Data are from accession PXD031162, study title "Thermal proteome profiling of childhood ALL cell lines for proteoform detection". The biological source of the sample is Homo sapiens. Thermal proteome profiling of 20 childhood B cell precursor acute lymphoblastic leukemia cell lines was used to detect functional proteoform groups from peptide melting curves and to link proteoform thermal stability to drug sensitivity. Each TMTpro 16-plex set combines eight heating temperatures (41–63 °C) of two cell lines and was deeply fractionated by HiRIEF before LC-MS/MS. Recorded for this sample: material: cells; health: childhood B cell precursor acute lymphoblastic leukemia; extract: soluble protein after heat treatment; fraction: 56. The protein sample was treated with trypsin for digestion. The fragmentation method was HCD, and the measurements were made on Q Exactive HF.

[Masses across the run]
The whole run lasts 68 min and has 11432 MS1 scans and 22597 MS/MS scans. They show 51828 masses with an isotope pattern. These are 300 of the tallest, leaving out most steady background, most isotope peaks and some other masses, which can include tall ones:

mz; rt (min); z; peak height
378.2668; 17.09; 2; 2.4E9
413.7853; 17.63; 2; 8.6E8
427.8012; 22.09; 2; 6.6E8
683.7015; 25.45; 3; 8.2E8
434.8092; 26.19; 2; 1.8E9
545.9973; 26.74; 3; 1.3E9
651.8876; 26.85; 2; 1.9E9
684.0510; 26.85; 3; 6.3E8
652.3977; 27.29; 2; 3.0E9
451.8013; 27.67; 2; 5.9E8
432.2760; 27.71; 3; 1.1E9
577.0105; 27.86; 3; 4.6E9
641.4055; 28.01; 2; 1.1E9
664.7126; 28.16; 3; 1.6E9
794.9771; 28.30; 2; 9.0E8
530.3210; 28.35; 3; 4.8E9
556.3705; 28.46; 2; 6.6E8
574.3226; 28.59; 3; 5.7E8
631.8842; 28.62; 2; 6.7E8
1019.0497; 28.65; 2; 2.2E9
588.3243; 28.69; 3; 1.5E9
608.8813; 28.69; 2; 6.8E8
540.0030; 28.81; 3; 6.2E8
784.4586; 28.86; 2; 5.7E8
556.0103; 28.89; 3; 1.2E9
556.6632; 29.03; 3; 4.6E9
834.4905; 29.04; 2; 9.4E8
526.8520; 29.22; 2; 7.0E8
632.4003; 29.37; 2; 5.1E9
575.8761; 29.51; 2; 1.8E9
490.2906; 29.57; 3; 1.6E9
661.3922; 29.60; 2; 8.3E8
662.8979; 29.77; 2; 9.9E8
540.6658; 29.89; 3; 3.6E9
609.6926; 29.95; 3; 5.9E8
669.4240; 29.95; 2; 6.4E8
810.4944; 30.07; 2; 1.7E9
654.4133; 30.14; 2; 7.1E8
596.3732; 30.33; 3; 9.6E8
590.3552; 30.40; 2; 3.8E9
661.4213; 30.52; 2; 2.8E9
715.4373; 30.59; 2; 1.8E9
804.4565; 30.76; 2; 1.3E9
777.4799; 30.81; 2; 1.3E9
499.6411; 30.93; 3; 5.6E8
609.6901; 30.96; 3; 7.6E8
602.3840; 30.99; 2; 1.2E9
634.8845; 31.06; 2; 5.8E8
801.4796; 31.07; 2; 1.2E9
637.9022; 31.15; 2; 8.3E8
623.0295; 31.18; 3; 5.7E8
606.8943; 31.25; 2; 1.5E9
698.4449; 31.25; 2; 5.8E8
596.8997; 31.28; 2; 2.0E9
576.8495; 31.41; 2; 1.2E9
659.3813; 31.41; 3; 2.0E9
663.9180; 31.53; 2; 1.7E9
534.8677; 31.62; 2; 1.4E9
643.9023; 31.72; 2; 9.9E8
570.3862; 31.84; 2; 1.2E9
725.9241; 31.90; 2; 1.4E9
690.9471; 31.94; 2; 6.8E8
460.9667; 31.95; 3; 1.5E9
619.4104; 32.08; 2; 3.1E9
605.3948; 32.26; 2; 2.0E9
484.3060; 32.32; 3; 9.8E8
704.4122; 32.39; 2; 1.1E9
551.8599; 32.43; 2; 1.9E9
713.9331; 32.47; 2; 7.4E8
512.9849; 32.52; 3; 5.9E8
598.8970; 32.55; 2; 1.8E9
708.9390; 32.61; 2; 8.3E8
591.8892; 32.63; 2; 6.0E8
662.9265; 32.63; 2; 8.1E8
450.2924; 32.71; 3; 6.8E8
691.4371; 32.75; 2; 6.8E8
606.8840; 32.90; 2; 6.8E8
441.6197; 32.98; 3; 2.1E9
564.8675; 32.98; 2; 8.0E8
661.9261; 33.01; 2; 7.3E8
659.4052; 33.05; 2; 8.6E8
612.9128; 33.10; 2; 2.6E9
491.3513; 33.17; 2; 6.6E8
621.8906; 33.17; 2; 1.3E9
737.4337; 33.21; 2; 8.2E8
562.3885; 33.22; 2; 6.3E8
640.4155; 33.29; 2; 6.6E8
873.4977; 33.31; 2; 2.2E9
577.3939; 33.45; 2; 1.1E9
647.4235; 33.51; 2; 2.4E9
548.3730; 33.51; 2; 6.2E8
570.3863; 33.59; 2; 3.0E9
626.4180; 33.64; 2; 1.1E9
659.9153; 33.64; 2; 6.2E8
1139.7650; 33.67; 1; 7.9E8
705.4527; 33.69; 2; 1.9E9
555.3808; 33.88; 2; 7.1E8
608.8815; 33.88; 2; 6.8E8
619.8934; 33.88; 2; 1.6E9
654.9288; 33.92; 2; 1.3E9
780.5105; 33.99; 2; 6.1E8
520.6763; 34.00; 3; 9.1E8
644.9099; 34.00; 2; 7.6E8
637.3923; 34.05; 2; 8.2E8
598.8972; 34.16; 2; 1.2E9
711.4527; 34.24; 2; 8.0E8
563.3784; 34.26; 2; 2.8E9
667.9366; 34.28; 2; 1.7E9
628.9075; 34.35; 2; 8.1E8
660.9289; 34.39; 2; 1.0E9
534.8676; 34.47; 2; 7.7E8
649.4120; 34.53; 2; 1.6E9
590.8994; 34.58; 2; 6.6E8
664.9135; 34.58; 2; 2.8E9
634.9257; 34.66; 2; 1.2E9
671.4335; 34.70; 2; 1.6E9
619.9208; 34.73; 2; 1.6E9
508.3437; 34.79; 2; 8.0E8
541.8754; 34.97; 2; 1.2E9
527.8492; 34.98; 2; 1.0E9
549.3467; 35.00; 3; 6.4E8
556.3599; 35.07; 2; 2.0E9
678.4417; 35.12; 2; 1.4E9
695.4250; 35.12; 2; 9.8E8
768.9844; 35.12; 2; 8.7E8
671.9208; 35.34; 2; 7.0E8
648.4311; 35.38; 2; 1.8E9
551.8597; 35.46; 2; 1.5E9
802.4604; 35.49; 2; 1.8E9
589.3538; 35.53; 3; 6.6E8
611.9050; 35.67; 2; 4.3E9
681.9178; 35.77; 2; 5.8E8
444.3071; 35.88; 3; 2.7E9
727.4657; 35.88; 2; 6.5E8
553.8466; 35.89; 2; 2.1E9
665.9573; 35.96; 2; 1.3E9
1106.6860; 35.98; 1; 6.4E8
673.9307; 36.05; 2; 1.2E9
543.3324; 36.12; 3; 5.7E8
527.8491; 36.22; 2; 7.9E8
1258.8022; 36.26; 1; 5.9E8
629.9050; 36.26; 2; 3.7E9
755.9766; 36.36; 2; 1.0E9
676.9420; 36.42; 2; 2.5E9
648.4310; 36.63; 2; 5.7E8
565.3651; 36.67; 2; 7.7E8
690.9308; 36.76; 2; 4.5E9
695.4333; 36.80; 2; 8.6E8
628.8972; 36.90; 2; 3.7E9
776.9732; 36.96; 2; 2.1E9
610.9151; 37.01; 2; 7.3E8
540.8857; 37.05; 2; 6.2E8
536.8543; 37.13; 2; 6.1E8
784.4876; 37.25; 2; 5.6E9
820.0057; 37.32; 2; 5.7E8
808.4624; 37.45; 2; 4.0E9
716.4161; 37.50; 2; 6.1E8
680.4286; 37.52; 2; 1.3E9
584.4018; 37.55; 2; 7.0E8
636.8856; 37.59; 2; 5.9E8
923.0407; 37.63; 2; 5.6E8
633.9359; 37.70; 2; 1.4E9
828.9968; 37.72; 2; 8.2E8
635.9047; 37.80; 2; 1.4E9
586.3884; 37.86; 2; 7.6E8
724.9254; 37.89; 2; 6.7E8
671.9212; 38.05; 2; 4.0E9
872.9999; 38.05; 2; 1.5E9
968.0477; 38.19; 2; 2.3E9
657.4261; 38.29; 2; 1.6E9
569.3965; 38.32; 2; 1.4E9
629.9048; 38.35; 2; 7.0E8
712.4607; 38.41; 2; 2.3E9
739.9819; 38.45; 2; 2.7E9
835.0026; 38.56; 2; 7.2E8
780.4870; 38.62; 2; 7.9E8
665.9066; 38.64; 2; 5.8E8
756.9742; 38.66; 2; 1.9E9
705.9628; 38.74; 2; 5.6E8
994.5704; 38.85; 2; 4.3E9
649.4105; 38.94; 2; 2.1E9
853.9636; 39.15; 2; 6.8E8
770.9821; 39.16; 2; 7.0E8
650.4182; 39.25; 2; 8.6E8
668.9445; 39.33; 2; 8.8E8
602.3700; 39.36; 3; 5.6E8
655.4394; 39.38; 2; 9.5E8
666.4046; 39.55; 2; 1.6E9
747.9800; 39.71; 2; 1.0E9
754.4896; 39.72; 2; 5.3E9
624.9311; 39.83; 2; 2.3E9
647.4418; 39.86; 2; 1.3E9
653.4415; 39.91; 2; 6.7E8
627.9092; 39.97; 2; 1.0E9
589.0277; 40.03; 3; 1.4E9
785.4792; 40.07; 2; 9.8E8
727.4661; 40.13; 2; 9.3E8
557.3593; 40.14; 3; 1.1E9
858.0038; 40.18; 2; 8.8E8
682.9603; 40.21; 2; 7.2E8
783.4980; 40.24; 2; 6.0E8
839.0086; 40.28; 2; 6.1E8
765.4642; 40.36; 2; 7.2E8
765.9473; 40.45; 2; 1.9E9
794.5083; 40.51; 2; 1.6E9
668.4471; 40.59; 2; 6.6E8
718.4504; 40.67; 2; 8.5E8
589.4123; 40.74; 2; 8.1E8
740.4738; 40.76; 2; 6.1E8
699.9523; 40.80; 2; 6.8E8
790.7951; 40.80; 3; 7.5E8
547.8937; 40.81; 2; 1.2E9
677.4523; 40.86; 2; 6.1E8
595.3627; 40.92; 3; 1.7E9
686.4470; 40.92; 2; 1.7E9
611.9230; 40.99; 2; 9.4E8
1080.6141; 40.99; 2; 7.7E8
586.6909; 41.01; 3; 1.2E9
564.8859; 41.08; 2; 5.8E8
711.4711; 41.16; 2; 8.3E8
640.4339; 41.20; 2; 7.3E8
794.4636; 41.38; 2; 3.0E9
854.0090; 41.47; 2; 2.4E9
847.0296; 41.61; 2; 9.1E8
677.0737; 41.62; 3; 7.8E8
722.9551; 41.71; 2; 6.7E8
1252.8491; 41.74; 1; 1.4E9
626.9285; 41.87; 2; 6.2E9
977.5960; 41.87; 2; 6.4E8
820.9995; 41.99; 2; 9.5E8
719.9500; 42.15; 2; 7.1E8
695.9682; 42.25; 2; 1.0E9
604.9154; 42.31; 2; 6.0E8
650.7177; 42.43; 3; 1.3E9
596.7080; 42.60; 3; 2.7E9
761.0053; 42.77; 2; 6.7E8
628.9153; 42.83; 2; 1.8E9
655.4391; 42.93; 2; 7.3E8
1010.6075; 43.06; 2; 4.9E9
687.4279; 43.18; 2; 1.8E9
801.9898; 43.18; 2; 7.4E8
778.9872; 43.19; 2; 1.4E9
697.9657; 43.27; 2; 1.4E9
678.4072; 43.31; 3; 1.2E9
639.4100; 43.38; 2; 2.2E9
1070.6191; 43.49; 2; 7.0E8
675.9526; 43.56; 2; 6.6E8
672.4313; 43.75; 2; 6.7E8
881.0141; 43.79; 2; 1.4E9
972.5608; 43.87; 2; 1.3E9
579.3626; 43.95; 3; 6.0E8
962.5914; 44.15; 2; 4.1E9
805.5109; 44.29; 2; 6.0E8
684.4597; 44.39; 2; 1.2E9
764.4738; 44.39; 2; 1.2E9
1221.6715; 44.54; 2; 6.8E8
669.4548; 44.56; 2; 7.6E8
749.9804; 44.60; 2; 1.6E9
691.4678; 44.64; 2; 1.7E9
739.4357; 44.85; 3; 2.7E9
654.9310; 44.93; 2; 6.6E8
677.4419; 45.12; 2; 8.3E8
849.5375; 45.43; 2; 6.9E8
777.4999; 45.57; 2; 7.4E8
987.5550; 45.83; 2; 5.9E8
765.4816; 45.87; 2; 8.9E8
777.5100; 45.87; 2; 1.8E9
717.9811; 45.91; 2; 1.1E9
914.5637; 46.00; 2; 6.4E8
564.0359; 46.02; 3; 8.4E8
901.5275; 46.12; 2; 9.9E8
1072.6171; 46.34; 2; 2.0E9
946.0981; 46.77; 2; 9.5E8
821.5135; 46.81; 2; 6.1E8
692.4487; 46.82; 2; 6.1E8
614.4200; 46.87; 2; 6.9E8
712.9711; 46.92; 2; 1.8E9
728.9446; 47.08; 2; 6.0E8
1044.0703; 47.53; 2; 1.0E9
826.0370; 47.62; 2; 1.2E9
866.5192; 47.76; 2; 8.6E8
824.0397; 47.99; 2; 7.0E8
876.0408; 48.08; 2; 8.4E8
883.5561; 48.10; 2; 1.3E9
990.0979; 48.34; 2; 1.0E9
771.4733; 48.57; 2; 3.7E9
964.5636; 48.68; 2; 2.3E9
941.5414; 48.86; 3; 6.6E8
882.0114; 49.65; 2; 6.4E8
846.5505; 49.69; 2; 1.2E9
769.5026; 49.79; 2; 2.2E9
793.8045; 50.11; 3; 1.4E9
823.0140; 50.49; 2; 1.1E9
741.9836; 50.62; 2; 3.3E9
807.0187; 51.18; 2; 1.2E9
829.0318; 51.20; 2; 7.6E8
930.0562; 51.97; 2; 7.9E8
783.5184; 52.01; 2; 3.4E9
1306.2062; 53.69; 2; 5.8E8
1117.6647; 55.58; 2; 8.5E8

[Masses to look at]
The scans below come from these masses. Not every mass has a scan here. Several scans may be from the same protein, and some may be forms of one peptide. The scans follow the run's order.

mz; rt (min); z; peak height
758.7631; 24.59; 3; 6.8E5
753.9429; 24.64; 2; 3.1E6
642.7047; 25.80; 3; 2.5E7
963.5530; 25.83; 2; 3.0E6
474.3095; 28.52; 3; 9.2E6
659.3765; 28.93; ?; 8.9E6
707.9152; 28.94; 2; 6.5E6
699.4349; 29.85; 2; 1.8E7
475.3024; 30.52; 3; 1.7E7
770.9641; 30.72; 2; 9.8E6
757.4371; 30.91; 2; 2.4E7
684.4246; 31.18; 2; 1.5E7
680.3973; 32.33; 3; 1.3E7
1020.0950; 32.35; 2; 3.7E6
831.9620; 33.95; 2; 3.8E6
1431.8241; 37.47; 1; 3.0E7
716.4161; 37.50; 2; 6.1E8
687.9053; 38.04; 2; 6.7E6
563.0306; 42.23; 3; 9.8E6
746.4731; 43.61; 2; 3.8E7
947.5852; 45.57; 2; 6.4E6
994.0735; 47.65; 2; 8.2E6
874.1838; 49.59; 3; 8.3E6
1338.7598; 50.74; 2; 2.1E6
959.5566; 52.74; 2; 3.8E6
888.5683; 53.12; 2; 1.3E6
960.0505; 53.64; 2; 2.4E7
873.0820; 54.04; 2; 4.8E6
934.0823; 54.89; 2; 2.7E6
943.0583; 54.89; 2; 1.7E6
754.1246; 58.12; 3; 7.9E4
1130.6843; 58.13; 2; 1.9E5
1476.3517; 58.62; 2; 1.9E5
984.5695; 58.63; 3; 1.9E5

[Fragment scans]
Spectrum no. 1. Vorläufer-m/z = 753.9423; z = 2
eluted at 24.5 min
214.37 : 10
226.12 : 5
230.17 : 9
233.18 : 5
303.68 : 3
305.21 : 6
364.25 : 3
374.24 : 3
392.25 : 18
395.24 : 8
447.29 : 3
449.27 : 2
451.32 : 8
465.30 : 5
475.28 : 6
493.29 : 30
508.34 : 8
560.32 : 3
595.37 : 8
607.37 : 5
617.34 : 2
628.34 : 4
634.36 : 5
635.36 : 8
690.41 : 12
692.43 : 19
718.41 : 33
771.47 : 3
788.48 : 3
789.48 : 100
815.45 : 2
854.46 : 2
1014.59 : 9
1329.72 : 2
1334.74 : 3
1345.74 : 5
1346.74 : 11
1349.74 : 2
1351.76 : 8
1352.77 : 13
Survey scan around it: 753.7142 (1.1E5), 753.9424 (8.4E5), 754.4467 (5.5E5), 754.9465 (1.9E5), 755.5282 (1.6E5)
Identified fragments: y1 451.32 | y2 508.34 | y3 595.37 | y4 692.43 | y5 789.48 | y5++ 395.24 | y7 1014.59 | b1 392.25 | b2 493.29 | b4 718.41 | b5 815.45 | y5-H2O 771.47 | b2-H2O 475.28 | a1 364.25 | a2 465.30 | a4 690.41 | internal-PQ 226.12 | whole tag 305.21
Best candidate: (+304.21)-STPQPPSGK(+304.21)
Conf.: 0.99
From: General transcription factor IIF subunit 1 (GTF2F1, P35269)

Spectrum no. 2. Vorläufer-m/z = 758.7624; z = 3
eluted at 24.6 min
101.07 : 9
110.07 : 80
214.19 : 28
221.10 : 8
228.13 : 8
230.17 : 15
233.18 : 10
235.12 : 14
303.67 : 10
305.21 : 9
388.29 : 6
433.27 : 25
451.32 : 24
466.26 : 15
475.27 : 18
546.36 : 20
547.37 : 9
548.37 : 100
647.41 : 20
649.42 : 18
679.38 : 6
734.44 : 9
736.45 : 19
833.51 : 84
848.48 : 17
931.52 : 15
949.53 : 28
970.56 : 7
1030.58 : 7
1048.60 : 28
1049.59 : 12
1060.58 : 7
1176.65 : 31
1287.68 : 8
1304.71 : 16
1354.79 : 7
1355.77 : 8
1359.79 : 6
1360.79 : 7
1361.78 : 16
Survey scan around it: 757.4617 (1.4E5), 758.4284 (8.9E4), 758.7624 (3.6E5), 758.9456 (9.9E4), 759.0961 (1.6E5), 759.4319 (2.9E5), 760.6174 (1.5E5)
Identified fragments: y1 451.32 | y2 548.37 | y3 649.42 | y4 736.45 | y5 833.51 | y6 970.56 | b1 433.27 | b2 546.36 | b3 647.41 | b4 734.44 | b5 848.48 | b6 949.53 | b7 1048.60 | b8 1176.65 | b9 1304.71 | b6-H2O 931.52 | b7-H2O 1030.58 | b9-NH3 1287.68 | internal-VQ 228.13 | internal-HP 235.12 | immonium Q 101.07 | immonium H 110.07 | whole tag 305.21
Best candidate: (+304.21)-QLTSNTVQQHPSTPK(+304.21)
Conf.: 0.99
From: Nuclear factor of activated T-cells 5 (NFAT5, O94916)

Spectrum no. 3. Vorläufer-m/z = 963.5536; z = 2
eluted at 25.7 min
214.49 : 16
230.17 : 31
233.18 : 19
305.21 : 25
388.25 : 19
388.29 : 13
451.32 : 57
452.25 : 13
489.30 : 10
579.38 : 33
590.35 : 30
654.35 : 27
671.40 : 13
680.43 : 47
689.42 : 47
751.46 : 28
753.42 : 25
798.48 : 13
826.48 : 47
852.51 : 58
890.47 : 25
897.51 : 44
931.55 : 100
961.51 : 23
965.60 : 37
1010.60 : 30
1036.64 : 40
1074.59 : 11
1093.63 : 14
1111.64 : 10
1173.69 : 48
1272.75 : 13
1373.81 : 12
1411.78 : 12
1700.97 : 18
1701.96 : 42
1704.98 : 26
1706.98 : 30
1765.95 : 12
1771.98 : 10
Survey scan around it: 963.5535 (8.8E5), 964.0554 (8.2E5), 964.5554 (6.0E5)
Identified fragments: y1 451.32 | y2 579.38 | y3 680.43 | y4 751.46 | y5 852.51 | y6 965.60 | y7 1036.64 | y8 1173.69 | y9 1272.75 | y10 1373.81 | b1 452.25 | b3 654.35 | b4 753.42 | b5 890.47 | b6 961.51 | b7 1074.59 | b2-CH4SO 489.30 | b3-CH4SO 590.35 | b4-CH4SO 689.42 | b5-CH4SO 826.48 | b6-CH4SO 897.51 | b7-CH4SO 1010.60 | b8-CH4SO 1111.64 | precursor-CH4SO++ 931.55 | whole tag 305.21
Best candidate: (+304.21)-M(+15.99)TTVHAITATQK(+304.21)
Conf.: 0.99
From: Glyceraldehyde-3-phosphate dehydrogenase (GAPDH, P04406)

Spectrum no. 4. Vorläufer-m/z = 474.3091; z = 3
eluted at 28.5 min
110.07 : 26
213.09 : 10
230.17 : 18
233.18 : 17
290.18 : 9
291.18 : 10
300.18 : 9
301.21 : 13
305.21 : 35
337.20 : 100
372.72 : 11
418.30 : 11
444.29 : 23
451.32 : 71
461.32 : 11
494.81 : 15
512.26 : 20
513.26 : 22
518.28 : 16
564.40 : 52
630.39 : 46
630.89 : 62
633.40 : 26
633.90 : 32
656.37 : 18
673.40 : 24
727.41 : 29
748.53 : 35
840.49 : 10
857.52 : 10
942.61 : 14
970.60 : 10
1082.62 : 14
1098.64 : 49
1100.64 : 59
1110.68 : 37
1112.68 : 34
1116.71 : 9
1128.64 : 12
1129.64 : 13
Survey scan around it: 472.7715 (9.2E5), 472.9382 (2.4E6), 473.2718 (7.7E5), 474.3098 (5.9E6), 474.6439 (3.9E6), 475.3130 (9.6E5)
Identified fragments: y1 451.32 | y2 564.40 | y4 748.53 | b1 461.32 | b3 673.40 | b3++ 337.20 | b4++ 372.72 | b5 857.52 | b6 970.60 | b3-NH3 656.37 | b4-NH3 727.41 | b5-NH3 840.49 | a6 942.61 | whole tag 305.21
Best candidate: (+304.21)-RPN(+0.98)AILK(+304.21)
Conf.: 0.98
From: MAP kinase-activated protein kinase 2 (MAPKAPK2, P49137)

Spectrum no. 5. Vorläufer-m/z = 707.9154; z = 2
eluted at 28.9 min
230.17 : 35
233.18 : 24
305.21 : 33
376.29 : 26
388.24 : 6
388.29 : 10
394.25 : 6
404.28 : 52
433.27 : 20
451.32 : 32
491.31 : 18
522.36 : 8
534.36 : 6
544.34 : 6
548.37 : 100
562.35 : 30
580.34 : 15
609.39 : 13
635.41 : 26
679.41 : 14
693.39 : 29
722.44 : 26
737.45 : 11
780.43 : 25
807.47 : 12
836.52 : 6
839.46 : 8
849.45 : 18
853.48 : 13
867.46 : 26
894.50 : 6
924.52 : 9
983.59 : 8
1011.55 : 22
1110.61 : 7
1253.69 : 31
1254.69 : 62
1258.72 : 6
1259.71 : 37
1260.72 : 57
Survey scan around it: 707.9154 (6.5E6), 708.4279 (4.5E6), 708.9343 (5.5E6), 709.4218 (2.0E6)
Identified fragments: y1 451.32 | y2 548.37 | y3 635.41 | y4 722.44 | y5 853.48 | y6 924.52 | y7 1011.55 | b1 404.28 | b2 491.31 | b3 562.35 | b4 693.39 | b5 780.43 | b6 867.46 | b3-H2O 544.34 | b6-H2O 849.45 | a1 376.29 | a3 534.36 | a6 839.46 | whole tag 305.21
Best candidate: (+304.21)-VSAMSSPK(+304.21)
Conf.: 0.99
From: Mediator of RNA polymerase II transcription subunit 24 (MED24, O75448)
Looks chimeric with: (+304.21)-QFVQSAK(+304.21), charge 2, m/z 708.43; its peaks: y2 522.36 | b2 580.34 | y3 609.39 | b3 679.41 | y4 737.45 | b4 807.47 | y5 836.52 | b5 894.50 | y6 983.59

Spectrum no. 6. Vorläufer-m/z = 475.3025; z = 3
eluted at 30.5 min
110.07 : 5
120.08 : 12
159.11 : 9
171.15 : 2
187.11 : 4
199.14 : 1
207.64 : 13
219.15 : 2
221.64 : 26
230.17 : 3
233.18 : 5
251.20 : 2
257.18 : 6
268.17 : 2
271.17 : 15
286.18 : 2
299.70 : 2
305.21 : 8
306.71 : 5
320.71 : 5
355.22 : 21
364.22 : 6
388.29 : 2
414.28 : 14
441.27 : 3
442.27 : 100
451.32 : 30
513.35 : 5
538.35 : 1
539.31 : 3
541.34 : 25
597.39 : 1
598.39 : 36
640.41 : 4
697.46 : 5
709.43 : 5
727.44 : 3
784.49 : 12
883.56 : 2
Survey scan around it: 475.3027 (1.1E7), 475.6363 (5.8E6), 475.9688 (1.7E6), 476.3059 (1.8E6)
Identified fragments: y1 451.32 | y2 598.39 | y2++ 299.70 | y3 697.46 | y4 784.49 | y5 883.56 | b1 442.27 | b1++ 221.64 | b2 541.34 | b2++ 271.17 | b3 640.41 | b3++ 320.71 | b4 727.44 | b4++ 364.22 | b4-H2O 709.43 | b4-H2O++ 355.22 | a1 414.28 | a2 513.35 | internal-VS-CO 159.11 | internal-VV-CO 171.15 | internal-VS 187.11 | internal-VV 199.14 | internal-VVS-H2O 268.17 | internal-VVS 286.18 | immonium H 110.07 | immonium F 120.08 | whole tag 305.21
Best candidate: (+304.21)-HVVSVFK(+304.21)
Conf.: 0.99
From: Protein furry homolog-like (FRYL, O94915) (or a close relative)

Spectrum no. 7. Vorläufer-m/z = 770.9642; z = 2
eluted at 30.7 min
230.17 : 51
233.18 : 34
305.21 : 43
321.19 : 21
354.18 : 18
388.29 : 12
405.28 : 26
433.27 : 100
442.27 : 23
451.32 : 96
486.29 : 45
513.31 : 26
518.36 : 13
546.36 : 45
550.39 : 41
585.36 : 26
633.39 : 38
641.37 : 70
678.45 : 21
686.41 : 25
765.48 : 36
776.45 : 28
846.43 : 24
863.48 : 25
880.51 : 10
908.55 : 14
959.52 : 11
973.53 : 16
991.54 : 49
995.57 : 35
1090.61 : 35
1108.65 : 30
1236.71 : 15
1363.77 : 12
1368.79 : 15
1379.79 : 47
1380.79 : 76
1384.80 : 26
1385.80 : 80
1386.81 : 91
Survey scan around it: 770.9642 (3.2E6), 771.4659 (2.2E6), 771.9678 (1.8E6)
Identified fragments: y1 451.32 | y2 550.39 | y3 678.45 | y4 765.48 | y6 995.57 | y7 1108.65 | b1 433.27 | b2 546.36 | b3 633.39 | b4 776.45 | b5 863.48 | b6 991.54 | b7 1090.61 | b6-H2O 973.53 | a1 405.28 | a2 518.36 | whole tag 305.21
Best candidate: (+304.21)-QLSE(+14.02)SQVK(+304.21)
Conf.: 0.90
From: Serine/threonine-protein phosphatase 2A catalytic subunit alpha isoform (PPP2CA, P67775)

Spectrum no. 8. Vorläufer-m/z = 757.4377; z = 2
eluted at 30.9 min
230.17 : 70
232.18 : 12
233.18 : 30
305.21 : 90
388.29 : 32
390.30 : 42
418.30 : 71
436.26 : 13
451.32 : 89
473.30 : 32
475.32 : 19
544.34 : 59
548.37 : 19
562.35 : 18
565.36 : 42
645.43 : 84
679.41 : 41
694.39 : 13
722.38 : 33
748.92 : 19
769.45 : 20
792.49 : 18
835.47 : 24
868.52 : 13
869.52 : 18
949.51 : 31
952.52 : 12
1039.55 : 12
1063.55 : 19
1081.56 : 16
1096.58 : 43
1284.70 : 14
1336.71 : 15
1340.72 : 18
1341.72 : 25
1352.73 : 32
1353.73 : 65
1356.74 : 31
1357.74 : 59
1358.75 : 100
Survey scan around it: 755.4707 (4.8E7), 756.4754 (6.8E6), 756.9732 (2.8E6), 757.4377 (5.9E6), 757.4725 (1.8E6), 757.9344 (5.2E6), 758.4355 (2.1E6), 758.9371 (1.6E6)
Identified fragments: y1 451.32 | y2 548.37 | y3 679.41 | y6 1039.55 | y7 1096.58 | b1 418.30 | b2 475.32 | b5 835.47 | b7 1063.55 | a1 390.30 | precursor-NH3++ 748.92 | whole tag 305.21
Best candidate: (+304.21)-LGIC(+57.02)SMPK(+304.21)
Conf.: 0.50
Competing matches: another sequence or form 0.50
From: Arylacetamide deacetylase-like 4 (AADACL4, Q5VUY2), if the peptide is right

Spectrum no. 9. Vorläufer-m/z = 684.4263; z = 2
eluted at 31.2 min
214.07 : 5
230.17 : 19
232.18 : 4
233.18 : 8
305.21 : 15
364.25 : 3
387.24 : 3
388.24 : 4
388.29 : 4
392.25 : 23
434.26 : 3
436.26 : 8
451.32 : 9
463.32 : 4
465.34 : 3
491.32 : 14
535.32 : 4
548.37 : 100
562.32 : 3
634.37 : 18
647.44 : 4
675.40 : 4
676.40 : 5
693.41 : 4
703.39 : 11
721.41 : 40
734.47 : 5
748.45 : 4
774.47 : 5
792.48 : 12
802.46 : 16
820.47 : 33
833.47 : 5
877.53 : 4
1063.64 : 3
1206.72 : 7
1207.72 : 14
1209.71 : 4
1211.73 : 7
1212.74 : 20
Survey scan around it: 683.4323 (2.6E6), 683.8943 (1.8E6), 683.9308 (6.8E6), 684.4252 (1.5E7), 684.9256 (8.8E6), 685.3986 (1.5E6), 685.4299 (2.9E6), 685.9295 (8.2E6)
Identified fragments: y1 451.32 | y2 548.37 | y3 647.44 | y4 734.47 | y5 877.53 | b1 392.25 | b2 491.32 | b3 634.37 | b4 721.41 | b5 820.47 | b4-H2O 703.39 | b5-H2O 802.46 | a1 364.25 | a2 463.32 | a4 693.41 | a5 792.48 | whole tag 305.21
Best candidate: (+304.21)-SVE(+14.02)SVPK(+304.21)
Conf.: 0.90
From: Alcohol dehydrogenase class-3 (ADH5, P11766)

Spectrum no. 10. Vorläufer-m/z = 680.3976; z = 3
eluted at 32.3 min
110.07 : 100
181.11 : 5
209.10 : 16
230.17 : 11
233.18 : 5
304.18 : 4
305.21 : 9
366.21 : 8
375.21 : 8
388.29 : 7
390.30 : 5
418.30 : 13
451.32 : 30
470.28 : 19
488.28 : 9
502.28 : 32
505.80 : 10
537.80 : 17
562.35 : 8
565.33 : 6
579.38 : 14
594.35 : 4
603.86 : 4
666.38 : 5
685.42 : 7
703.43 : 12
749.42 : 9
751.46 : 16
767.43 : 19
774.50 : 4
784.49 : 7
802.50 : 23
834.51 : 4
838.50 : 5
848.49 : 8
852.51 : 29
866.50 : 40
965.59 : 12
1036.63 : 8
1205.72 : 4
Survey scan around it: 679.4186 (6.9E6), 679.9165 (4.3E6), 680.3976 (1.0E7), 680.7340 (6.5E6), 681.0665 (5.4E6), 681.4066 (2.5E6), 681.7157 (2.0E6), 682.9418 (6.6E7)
Against scan 3, the neutral mass is about 113.08 Da heavier. The peaks in common include scan 3's y1, y2, y4, y5, y6 and y7. Shifted by that mass: that scan's b1 to 565.33 (b2 here), b3 to 767.43 (b4 here), b4 to 866.50 (b5 here).
Identified fragments: y1 451.32 | y2 579.38 | y4 751.46 | y5 852.51 | y6 965.59 | y7 1036.63 | b1 418.30 | b2 565.33 | b3 666.38 | b4 767.43 | b5 866.50 | b6++ 502.28 | b7++ 537.80 | b8++ 594.35 | y2-NH3 562.35 | y5-H2O 834.51 | b4-CH4SO 703.43 | b4-H2O 749.42 | b5-CH4SO 802.50 | b5-H2O 848.49 | a1 390.30 | a5 838.50 | internal-HA-CO 181.11 | internal-HA 209.10 | immonium H 110.07 | whole tag 305.21
Best candidate: (+304.21)-LM(+15.99)TTVHAITATQK(+304.21)
Conf.: 0.99
From: Glyceraldehyde-3-phosphate dehydrogenase (GAPDH, P04406)

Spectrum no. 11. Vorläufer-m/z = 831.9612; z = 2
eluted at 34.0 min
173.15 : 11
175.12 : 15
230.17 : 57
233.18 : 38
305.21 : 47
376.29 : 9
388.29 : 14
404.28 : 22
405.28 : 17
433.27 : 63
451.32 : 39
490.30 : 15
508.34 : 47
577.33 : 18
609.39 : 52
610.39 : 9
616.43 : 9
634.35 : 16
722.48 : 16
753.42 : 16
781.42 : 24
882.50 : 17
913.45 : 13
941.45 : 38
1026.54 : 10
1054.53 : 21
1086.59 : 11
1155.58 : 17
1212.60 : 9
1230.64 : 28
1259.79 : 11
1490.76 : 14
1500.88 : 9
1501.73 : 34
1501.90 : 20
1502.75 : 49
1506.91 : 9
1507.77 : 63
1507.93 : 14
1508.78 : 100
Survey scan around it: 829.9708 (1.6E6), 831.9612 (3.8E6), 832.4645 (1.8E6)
Identified fragments: y1 451.32 | y2 508.34 | y3 609.39 | y4 722.48 | y5 882.50 | y7 1086.59 | y9 1230.64 | b1 433.27 | b2 490.30 | b3 577.33 | b4 634.35 | b5 781.42 | b6 941.45 | b7 1054.53 | b8 1155.58 | b9 1212.60 | a1 405.28 | a5 753.42 | a6 913.45 | a7 1026.54 | whole tag 305.21
Best candidate: (+304.21)-QGSGFC(+57.02)ITGK(+304.21)
Conf.: 0.99
From: HBS1-like protein (HBS1L, Q9Y450)

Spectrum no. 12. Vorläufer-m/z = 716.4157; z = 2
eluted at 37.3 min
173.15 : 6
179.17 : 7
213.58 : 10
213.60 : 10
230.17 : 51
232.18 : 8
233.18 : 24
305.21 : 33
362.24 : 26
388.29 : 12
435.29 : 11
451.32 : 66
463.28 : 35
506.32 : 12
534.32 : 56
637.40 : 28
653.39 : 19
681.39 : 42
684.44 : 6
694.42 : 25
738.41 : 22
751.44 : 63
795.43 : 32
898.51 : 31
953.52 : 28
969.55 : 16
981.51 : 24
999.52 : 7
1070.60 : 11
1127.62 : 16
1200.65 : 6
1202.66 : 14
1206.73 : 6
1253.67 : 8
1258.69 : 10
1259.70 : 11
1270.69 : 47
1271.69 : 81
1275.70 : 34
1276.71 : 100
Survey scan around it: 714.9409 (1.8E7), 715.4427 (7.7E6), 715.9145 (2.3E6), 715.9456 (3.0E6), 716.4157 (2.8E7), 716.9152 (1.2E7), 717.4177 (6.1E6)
Identified fragments: y1 451.32 | y2 637.40 | y3 694.42 | y4 751.44 | y5 898.51 | y6 969.55 | y7 1070.60 | b1 362.24 | b2 463.28 | b3 534.32 | b4 681.39 | b5 738.41 | b6 795.43 | b7 981.51 | a2 435.29 | a3 506.32 | a4 653.39 | a7 953.52 | whole tag 305.21
Best candidate: (+304.21)-GTAFGGWK(+304.21)
Conf.: 0.99
From: Alcohol dehydrogenase class-3 (ADH5, P11766)

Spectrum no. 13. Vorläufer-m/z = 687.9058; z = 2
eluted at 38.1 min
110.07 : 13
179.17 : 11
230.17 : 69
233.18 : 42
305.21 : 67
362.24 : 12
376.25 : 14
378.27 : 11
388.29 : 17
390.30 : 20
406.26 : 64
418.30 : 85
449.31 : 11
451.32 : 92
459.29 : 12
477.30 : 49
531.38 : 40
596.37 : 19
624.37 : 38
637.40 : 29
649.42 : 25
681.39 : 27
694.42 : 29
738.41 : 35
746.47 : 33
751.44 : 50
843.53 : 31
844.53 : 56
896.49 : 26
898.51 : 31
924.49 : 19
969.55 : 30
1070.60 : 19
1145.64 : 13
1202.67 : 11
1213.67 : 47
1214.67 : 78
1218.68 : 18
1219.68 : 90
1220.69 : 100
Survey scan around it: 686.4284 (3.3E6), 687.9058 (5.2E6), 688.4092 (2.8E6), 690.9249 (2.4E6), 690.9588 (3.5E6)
Against scan 12, the neutral mass is about 57.02 Da lighter. The peaks in common include scan 12's y1, y2, y3, y4, y5 and y6. Moved by the same mass: scan 12's b2 to 406.26 (b1 here), b3 to 477.30 (b2 here), b4 to 624.37 (b3 here), b5 to 681.39 (b4 here), b6 to 738.41 (b5 here).
Identified fragments: y1 451.32 | y2 637.40 | y3 694.42 | y4 751.44 | y5 898.51 | y6 969.55 | b1 406.26 | b2 477.30 | b3 624.37 | b4 681.39 | b5 738.41 | b6 924.49 | b2-H2O 459.29 | a1 378.27 | a2 449.31 | a3 596.37 | a6 896.49 | whole tag 305.21
Best candidate: (+304.21)-TAFGGWK(+304.21)
Conf.: 0.99
From: Alcohol dehydrogenase class-3 (ADH5, P11766)

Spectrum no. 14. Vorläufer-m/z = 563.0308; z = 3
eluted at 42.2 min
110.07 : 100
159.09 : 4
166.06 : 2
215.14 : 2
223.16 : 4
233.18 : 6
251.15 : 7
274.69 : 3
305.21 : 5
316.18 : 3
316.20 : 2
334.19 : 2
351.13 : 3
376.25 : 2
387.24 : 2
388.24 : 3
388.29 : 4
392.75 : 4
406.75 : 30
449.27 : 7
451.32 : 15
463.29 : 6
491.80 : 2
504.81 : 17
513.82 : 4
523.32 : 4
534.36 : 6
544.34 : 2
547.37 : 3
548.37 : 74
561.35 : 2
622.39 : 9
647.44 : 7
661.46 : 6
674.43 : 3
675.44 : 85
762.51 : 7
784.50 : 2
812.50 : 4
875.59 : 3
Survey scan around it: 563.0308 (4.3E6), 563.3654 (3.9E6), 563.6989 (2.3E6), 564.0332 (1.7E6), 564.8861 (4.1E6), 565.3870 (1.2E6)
Identified fragments: y1 451.32 | y2 548.37 | y2++ 274.69 | y3 661.46 | y4 762.51 | y5 875.59 | b2 449.27 | b4 675.44 | b5 812.50 | b5++ 406.75 | b6++ 463.29 | b7++ 513.82 | b3-H2O 544.34 | b7-H2O++ 504.81 | b8-H2O++ 561.35 | a3 534.36 | a4 647.44 | a5 784.50 | internal-LT 215.14 | internal-LH-CO 223.16 | internal-LH 251.15 | immonium H 110.07 | whole tag 305.21
Best candidate: (+304.21)-GSLLHLTLPK(+304.21)
Conf.: 0.99
From: Ubiquitin carboxyl-terminal hydrolase 19 (USP19, O94966)

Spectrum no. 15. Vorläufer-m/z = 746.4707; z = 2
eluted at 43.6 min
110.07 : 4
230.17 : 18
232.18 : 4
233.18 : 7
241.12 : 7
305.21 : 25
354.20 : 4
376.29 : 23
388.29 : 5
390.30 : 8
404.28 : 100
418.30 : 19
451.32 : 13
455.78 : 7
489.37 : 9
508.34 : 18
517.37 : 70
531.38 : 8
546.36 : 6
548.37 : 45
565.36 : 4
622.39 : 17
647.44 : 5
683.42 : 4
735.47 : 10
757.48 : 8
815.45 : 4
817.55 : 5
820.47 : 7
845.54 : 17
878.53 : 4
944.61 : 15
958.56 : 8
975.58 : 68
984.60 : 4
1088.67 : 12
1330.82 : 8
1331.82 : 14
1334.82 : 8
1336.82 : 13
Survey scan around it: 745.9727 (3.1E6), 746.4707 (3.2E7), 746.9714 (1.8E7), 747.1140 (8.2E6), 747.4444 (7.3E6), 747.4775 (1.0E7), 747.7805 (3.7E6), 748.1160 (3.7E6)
Identified fragments: y1 451.32 | y2 508.34 | y3 622.39 | y4 735.47 | y5 878.53 | y6 975.58 | y7 1088.67 | b1 404.28 | b2 517.37 | b4 757.48 | b6 984.60 | y6-NH3 958.56 | a1 376.29 | a2 489.37 | internal-PE(+14.02) 241.12 | internal-IPE(+14.02) 354.20 | whole tag 305.21
Best candidate: (+304.21)-VIPE(+14.02)LNGK(+304.21)
Conf.: 0.90
From: Glyceraldehyde-3-phosphate dehydrogenase (GAPDH, P04406)

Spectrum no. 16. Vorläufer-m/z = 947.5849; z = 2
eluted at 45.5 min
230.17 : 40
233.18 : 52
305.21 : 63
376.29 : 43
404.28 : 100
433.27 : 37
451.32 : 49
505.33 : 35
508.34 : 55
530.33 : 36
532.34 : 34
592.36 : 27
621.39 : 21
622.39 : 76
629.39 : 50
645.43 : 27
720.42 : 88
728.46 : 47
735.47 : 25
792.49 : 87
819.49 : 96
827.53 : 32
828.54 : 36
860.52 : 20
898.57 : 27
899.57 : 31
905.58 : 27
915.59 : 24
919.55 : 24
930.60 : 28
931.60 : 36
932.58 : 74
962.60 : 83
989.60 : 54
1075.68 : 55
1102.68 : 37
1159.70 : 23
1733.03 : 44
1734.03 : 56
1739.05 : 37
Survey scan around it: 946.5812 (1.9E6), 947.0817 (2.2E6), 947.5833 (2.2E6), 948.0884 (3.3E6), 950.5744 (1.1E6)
Identified fragments: y1 451.32 | y2 508.34 | y3 622.39 | y4 735.47 | y5 792.49 | y6 905.58 | y7 962.60 | y8 1075.68 | b1 404.28 | b2 505.33 | b3 592.36 | b4 720.42 | b5 819.49 | b6 932.58 | b7 989.60 | b8 1102.68 | b9 1159.70 | a1 376.29 | whole tag 305.21
Best candidate: (+304.21)-VTSQVLGLGINGK(+304.21)
Conf.: 0.99
From: MAP kinase-activated protein kinase 2 (MAPKAPK2, P49137)

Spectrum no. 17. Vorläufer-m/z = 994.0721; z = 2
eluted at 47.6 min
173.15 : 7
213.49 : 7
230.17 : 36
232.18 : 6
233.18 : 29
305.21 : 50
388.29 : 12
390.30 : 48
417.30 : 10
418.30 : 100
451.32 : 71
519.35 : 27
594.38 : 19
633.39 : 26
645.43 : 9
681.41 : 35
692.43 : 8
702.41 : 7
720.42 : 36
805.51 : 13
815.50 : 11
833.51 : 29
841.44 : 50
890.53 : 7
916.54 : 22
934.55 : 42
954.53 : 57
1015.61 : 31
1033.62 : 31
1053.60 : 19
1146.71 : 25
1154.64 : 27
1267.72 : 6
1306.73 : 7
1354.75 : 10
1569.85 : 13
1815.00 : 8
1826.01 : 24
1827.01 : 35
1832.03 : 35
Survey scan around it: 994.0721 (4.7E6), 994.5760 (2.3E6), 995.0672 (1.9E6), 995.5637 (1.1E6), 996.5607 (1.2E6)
Identified fragments: y1 451.32 | y2 594.38 | y3 681.41 | y4 841.44 | y5 954.53 | y6 1053.60 | y7 1154.64 | y8 1267.72 | y9 1354.75 | y11 1569.85 | b1 418.30 | b2 519.35 | b3 633.39 | b4 720.42 | b5 833.51 | b6 934.55 | b7 1033.62 | b8 1146.71 | b9 1306.73 | b4-H2O 702.41 | b5-H2O 815.50 | b6-H2O 916.54 | b7-H2O 1015.61 | a1 390.30 | a4 692.43 | a5 805.51 | whole tag 305.21
Best candidate: (+304.21)-ITNSLTVLC(+57.02)SE(+14.02)K(+304.21)
Conf.: 0.90
From: Eukaryotic translation initiation factor 3 subunit J (EIF3J, O75822)

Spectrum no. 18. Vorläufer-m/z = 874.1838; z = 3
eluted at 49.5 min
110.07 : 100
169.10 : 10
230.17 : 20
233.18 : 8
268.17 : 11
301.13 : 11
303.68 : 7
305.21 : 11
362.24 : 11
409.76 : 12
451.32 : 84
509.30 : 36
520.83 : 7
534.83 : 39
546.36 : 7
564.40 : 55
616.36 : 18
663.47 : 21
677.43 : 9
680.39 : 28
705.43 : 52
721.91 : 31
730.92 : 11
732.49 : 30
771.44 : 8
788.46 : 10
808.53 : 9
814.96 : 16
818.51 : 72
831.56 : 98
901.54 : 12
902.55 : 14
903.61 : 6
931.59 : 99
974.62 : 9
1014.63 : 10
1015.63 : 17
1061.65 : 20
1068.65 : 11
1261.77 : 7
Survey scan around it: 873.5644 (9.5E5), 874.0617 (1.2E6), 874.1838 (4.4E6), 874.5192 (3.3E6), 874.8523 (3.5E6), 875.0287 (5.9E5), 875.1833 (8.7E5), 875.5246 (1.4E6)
Identified fragments: y1 451.32 | y2 564.40 | y3 663.47 | y5 831.56 | y6 974.62 | y7 1061.65 | y9 1261.77 | b1 362.24 | b2 509.30 | b4 705.43 | b5 818.51 | b6 931.59 | b7 1068.65 | b7++ 534.83 | b8++ 616.36 | b9++ 680.39 | b10++ 730.92 | b10-H2O++ 721.91 | b11-H2O++ 771.44 | b12-H2O++ 814.96 | a4 677.43 | internal-PA 169.10 | internal-PAV 268.17 | internal-HY 301.13 | immonium H 110.07 | whole tag 305.21
Best candidate: (+304.21)-GFPVLLHYQTVSE(+14.02)PAVIK(+304.21)
Conf.: 0.90
From: HBS1-like protein (HBS1L, Q9Y450)

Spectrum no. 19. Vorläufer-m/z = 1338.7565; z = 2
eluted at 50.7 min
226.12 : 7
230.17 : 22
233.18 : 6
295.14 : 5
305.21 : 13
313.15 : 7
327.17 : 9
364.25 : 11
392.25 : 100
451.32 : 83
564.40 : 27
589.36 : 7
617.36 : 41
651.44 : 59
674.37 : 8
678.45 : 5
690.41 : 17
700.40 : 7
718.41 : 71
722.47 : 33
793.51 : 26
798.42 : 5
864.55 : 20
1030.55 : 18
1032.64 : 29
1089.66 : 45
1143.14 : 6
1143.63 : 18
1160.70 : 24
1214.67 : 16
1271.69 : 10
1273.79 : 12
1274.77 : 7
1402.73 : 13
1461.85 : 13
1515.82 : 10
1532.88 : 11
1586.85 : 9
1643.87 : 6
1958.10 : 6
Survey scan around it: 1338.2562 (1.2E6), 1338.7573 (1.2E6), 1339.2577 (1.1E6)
Identified fragments: y1 451.32 | y2 564.40 | y3 651.44 | y4 722.47 | y5 793.51 | y6 864.55 | y8 1032.64 | y9 1089.66 | y10 1160.70 | y11 1273.79 | y13 1461.85 | y14 1532.88 | y18 1958.10 | b1 392.25 | b3 617.36 | b4 718.41 | b7 1030.55 | b8 1143.63 | b9 1214.67 | b10 1271.69 | b11 1402.73 | b12 1515.82 | b13 1586.85 | b14 1643.87 | b4-H2O 700.40 | a1 364.25 | a3 589.36 | a4 690.41 | internal-PQ 226.12 | internal-PSQ-H2O 295.14 | internal-PSQ 313.15 | internal-PQT 327.17 | whole tag 305.21
Best candidate: (+304.21)-SPQTPSQLAGMLAGPAAAASIK(+304.21) selected as M+1
Conf.: 0.99
From: B-cell CLL/lymphoma 9 protein (BCL9, O00512)

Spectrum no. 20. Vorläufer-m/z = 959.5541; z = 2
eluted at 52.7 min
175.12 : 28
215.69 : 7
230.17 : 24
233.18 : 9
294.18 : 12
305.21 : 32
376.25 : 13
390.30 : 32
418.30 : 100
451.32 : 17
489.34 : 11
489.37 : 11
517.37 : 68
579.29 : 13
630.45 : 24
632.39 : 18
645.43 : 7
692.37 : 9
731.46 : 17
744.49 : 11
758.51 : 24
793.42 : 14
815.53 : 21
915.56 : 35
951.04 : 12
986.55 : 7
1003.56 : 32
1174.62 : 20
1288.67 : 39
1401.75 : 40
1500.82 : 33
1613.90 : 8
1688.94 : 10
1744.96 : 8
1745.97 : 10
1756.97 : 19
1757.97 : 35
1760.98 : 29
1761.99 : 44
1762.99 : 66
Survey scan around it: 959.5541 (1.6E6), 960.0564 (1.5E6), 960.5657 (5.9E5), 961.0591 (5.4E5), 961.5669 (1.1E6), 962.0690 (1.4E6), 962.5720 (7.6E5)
Identified fragments: y1 175.12 | y4 579.29 | y5 692.37 | y6 793.42 | y8 1003.56 | y10 1174.62 | y11 1288.67 | y12 1401.75 | y13 1500.82 | b1 418.30 | b2 517.37 | b3 630.45 | b4 744.49 | b6 915.56 | a1 390.30 | precursor-NH3++ 951.04 | whole tag 305.21
Best candidate: (+304.21)-LVINGNPITIFQER
Conf.: 0.99
From: Glyceraldehyde-3-phosphate dehydrogenase (GAPDH, P04406)

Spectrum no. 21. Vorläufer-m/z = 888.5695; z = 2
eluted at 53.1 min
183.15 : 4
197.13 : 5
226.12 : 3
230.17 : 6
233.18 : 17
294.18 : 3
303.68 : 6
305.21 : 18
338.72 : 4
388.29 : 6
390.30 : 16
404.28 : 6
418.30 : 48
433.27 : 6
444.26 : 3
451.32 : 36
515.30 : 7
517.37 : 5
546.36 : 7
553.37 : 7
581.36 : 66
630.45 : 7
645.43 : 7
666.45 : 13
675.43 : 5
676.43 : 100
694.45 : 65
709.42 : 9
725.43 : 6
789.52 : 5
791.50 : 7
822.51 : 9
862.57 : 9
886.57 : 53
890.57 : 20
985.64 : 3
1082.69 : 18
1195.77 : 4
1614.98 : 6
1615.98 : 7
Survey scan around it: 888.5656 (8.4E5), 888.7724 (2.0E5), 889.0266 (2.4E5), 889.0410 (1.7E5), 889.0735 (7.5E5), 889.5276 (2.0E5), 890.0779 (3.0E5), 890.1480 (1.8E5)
Identified fragments: y1 451.32 | y3 676.43 | y4 789.52 | y5 886.57 | y6 985.64 | y7 1082.69 | y8 1195.77 | b1 418.30 | b2 581.36 | b3 694.45 | b4 791.50 | b5 890.57 | a1 390.30 | a2 553.37 | a3 666.45 | a5 862.57 | internal-PV 197.13 | internal-PQ 226.12 | internal-PVP 294.18 | whole tag 305.21
Best candidate: (+304.21)-LYLPVPLPQK(+304.21)
Conf.: 0.99
From: Ubiquitin carboxyl-terminal hydrolase 19 (USP19, O94966)

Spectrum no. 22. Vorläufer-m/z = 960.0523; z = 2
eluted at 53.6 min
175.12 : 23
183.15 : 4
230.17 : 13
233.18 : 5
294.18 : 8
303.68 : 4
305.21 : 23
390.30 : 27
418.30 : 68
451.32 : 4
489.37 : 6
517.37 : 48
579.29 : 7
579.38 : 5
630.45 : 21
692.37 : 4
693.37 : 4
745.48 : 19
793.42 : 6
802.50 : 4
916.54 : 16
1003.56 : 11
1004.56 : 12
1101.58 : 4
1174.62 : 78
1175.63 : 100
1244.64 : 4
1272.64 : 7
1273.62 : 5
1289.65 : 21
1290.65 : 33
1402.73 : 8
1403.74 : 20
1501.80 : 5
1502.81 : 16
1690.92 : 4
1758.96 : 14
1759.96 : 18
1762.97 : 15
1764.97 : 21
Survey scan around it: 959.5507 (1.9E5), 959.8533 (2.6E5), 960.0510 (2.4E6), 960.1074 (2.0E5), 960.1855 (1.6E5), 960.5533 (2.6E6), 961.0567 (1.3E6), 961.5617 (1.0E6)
Relative to scan 20, this peptide measures about 1.00 Da heavier. Shared peaks include that scan's b2, b3, y1, y4, y5, y6, y8 and y10. Moved by the same mass: scan 20's b4 to 745.48, b6 to 916.54, y11 to 1289.65, y12 to 1402.73, y13 to 1501.80.
Identified fragments: y1 175.12 | y4 579.29 | y5 692.37 | y6 793.42 | y8 1003.56 | y10 1174.62 | y11 1289.65 | y12 1402.73 | y13 1501.80 | b1 418.30 | b2 517.37 | b3 630.45 | b4 745.48 | b5 802.50 | b6 916.54 | a1 390.30 | a2 489.37 | whole tag 305.21 | y8 isotope 1004.56 | y10 isotope 1175.63 | y11 isotope 1290.65
Best candidate: (+304.21)-LVIN(+0.98)GNPITIFQER
Conf.: 0.99
From: Glyceraldehyde-3-phosphate dehydrogenase (GAPDH, P04406)

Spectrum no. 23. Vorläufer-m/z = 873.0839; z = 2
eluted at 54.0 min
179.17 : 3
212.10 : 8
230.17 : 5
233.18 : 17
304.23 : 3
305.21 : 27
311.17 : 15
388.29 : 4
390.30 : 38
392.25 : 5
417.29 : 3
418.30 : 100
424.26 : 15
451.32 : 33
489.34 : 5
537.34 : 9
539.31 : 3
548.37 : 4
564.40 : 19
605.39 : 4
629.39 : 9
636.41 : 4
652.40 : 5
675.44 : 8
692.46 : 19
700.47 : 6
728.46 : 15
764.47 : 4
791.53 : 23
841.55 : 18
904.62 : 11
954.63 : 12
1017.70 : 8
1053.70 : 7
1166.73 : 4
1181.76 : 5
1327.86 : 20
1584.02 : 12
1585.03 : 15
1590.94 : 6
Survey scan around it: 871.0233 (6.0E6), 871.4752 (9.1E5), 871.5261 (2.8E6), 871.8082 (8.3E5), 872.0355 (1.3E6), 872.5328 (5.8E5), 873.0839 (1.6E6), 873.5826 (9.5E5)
Identified fragments: y1 451.32 | y2 564.40 | y3 692.46 | y4 791.53 | y5 904.62 | y6 1017.70 | y9 1327.86 | b1 418.30 | b3 629.39 | b4 728.46 | b5 841.55 | b6 954.63 | b7 1053.70 | b8 1181.76 | y3-NH3 675.44 | a1 390.30 | a4 700.47 | internal-PN 212.10 | internal-PNV 311.17 | internal-PNVL 424.26 | internal-PNVLI 537.34 | internal-PNVLIV 636.41 | whole tag 305.21
Best candidate: (+304.21)-LPNVLIVQLK(+304.21)
Conf.: 0.99
From: Ubiquitin carboxyl-terminal hydrolase 19 (USP19, O94966)

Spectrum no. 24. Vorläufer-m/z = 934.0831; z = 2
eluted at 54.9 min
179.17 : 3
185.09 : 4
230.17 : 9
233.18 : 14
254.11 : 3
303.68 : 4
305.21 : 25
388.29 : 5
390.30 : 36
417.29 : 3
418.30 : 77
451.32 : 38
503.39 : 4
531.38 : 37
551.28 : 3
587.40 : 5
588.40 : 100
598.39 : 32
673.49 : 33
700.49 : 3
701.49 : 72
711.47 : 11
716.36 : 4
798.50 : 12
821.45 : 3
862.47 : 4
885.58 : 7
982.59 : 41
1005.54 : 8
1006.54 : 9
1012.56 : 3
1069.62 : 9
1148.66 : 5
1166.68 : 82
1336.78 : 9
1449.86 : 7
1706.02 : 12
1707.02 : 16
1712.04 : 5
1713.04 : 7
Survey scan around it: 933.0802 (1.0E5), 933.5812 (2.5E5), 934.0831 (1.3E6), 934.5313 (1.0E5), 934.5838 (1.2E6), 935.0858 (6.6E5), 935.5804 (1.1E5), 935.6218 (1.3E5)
Identified fragments: y1 451.32 | y2 598.39 | y3 711.47 | y4 798.50 | y6 982.59 | y7 1069.62 | y8 1166.68 | y10 1336.78 | y11 1449.86 | b1 418.30 | b2 531.38 | b3 588.40 | b4 701.49 | b6 885.58 | y8-H2O 1148.66 | a1 390.30 | a2 503.39 | a4 673.49 | internal-PS 185.09 | whole tag 305.21
Best candidate: (+304.21)-IIGIPSPSSLFK(+304.21)
Conf.: 0.99
From: Protein furry homolog-like (FRYL, O94915)

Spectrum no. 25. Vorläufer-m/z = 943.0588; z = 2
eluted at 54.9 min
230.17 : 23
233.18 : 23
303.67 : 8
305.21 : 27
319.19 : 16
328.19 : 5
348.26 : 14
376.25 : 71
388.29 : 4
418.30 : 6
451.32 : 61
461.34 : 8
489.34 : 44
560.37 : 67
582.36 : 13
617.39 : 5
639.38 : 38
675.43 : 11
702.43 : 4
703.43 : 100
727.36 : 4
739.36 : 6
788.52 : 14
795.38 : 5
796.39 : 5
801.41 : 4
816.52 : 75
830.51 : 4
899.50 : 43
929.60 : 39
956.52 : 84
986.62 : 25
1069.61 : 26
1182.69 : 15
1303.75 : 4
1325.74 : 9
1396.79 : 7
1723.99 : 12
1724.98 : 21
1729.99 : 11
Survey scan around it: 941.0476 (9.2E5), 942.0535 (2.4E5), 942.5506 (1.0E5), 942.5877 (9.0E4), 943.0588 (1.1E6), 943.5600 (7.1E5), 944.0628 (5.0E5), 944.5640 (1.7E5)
Identified fragments: y1 451.32 | y2 582.36 | y3 639.38 | y5 899.50 | y6 956.52 | y7 1069.61 | y8 1182.69 | y9 1325.74 | y10 1396.79 | b1 376.25 | b2 489.34 | b3 560.37 | b4 703.43 | b5 816.52 | b6 929.60 | b7 986.62 | b10 1303.75 | a1 348.26 | a2 461.34 | a4 675.43 | a5 788.52 | internal-LAE(+14.02) 328.19 | whole tag 305.21
Best candidate: (+304.21)-ALAE(+14.02)LLGPYGMK(+304.21)
Conf.: 0.90
From: Nck-associated protein 1-like (NCKAP1L, P55160)

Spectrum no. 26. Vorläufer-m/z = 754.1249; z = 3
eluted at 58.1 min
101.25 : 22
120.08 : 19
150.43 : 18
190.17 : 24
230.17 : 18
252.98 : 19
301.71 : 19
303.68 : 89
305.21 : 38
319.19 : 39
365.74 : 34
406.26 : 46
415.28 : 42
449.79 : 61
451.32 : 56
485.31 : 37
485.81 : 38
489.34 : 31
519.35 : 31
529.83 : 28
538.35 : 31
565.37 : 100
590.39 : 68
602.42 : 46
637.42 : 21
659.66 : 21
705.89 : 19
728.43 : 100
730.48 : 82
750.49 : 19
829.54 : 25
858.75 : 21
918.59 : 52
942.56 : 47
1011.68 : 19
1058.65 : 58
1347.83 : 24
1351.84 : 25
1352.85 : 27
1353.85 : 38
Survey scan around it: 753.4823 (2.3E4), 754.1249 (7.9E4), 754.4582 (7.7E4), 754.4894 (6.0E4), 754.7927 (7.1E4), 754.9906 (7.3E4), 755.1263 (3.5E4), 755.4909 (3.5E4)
Identified fragments: y1 451.32 | y2 565.37 | y3 728.43 | y5 942.56 | b2 489.34 | b3 602.42 | b4 730.48 | b5 829.54 | b8 1058.65 | immonium F 120.08 | whole tag 305.21
Best candidate: (+304.21)-AIIQVSAALFTLYNK(+304.21)
Conf.: 0.99
From: Nck-associated protein 1-like (NCKAP1L, P55160)

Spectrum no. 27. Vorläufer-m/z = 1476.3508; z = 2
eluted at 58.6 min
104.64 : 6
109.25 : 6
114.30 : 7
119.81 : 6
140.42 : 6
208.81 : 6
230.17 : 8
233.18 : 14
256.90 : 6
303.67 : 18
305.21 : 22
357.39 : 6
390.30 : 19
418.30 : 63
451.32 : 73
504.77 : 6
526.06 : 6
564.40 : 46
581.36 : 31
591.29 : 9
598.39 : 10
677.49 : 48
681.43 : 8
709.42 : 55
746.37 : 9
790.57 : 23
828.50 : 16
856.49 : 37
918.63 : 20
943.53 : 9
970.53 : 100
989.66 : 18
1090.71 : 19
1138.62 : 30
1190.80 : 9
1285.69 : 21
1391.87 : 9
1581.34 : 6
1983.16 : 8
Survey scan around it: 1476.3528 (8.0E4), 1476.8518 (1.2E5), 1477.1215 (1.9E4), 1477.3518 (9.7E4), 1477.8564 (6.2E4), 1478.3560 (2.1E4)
Identified fragments: y1 451.32 | y2 564.40 | y3 677.49 | y4 790.57 | y5 918.63 | y6 989.66 | y7 1090.71 | y10 1391.87 | b1 418.30 | b2 581.36 | b3 709.42 | b4 856.49 | b5 970.53 | b7 1138.62 | b8 1285.69 | a1 390.30 | a3 681.43 | internal-PAFFQ 591.29 | whole tag 305.21
Best candidate: (+304.21)-LYQFNPAFFQTTVTAQILLK(+304.21)
Conf.: 0.99
From: Eukaryotic translation initiation factor 3 subunit K (EIF3K, Q9UBQ5)

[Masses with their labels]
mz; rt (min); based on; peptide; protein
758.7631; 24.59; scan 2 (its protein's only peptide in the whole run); (+304.21)-QLTSNTVQQHPSTPK(+304.21); NFAT5 (rests on one peptide)
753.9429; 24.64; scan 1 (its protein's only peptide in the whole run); (+304.21)-STPQPPSGK(+304.21); GTF2F1 (rests on one peptide)
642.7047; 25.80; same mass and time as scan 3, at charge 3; (+304.21)-M(+15.99)TTVHAITATQK(+304.21); GAPDH
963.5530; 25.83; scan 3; (+304.21)-M(+15.99)TTVHAITATQK(+304.21); GAPDH
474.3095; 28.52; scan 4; (+304.21)-RPN(+0.98)AILK(+304.21); MAPKAPK2
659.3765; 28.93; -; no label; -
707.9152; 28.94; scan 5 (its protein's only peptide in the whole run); (+304.21)-VSAMSSPK(+304.21); MED24 (rests on one peptide)
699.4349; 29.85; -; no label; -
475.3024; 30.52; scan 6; (+304.21)-HVVSVFK(+304.21); FRYL (or a close relative)
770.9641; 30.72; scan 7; (+304.21)-QLSE(+14.02)SQVK(+304.21); PPP2CA
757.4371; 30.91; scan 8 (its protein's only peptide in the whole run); (+304.21)-LGIC(+57.02)SMPK(+304.21) (uncertain); AADACL4, if the peptide is right (rests on one peptide)
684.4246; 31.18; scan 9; (+304.21)-SVE(+14.02)SVPK(+304.21); ADH5
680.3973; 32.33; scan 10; (+304.21)-LM(+15.99)TTVHAITATQK(+304.21); GAPDH
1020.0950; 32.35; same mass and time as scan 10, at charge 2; (+304.21)-LM(+15.99)TTVHAITATQK(+304.21); GAPDH
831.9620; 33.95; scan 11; (+304.21)-QGSGFC(+57.02)ITGK(+304.21); HBS1L
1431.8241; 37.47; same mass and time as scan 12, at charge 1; (+304.21)-GTAFGGWK(+304.21); ADH5
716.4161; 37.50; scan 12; (+304.21)-GTAFGGWK(+304.21); ADH5
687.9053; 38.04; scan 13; (+304.21)-TAFGGWK(+304.21); ADH5
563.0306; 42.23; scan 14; (+304.21)-GSLLHLTLPK(+304.21); USP19
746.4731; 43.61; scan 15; (+304.21)-VIPE(+14.02)LNGK(+304.21); GAPDH
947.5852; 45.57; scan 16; (+304.21)-VTSQVLGLGINGK(+304.21); MAPKAPK2
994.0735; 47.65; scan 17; (+304.21)-ITNSLTVLC(+57.02)SE(+14.02)K(+304.21); EIF3J
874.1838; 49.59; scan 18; (+304.21)-GFPVLLHYQTVSE(+14.02)PAVIK(+304.21); HBS1L
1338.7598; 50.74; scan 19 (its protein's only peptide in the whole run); (+304.21)-SPQTPSQLAGMLAGPAAAASIK(+304.21) selected as M+1; BCL9 (rests on one peptide)
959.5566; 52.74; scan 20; (+304.21)-LVINGNPITIFQER; GAPDH
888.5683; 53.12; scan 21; (+304.21)-LYLPVPLPQK(+304.21); USP19
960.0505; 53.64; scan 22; (+304.21)-LVIN(+0.98)GNPITIFQER; GAPDH
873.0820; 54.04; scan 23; (+304.21)-LPNVLIVQLK(+304.21); USP19
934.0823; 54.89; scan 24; (+304.21)-IIGIPSPSSLFK(+304.21); FRYL
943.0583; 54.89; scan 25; (+304.21)-ALAE(+14.02)LLGPYGMK(+304.21); NCKAP1L
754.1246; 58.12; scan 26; (+304.21)-AIIQVSAALFTLYNK(+304.21); NCKAP1L
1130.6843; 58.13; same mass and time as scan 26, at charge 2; (+304.21)-AIIQVSAALFTLYNK(+304.21); NCKAP1L
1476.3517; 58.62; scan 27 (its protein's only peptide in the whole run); (+304.21)-LYQFNPAFFQTTVTAQILLK(+304.21); EIF3K (rests on one peptide)
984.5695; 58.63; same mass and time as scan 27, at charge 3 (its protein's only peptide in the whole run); (+304.21)-LYQFNPAFFQTTVTAQILLK(+304.21); EIF3K (rests on one peptide)

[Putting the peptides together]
- Scans 3, 10, 15, 20 and 22: 4 peptides of Glyceraldehyde-3-phosphate dehydrogenase (GAPDH, P04406). These scans cover residues 67-80, 174-186 and 220-227 of its 335 residues.
- Scans 4 and 16: 2 peptides of MAP kinase-activated protein kinase 2 (MAPKAPK2, P49137). These scans cover residues 65-77 and 198-204 of its 400 residues.
- Scans 6 and 24: 2 peptides of Protein furry homolog-like (FRYL, O94915). These scans cover residues 908-919 and 1790-1796 of its 3013 residues. 1 of the peptides could also come from a close relative.
- Scans 9, 12 and 13: 3 peptides of Alcohol dehydrogenase class-3 (ADH5, P11766). These scans cover residues 316-330 of its 374 residues.
- Scans 11 and 18: 2 peptides of HBS1-like protein (HBS1L, Q9Y450). These scans cover residues 499-508 and 597-614 of its 684 residues.
- Scans 14, 21 and 23: 3 peptides of Ubiquitin carboxyl-terminal hydrolase 19 (USP19, O94966). These scans cover residues 182-191, 670-679 and 1099-1108 of its 1318 residues.
- Scans 25 and 26: 2 peptides of Nck-associated protein 1-like (NCKAP1L, P55160). These scans cover residues 839-850 and 1036-1050 of its 1127 residues.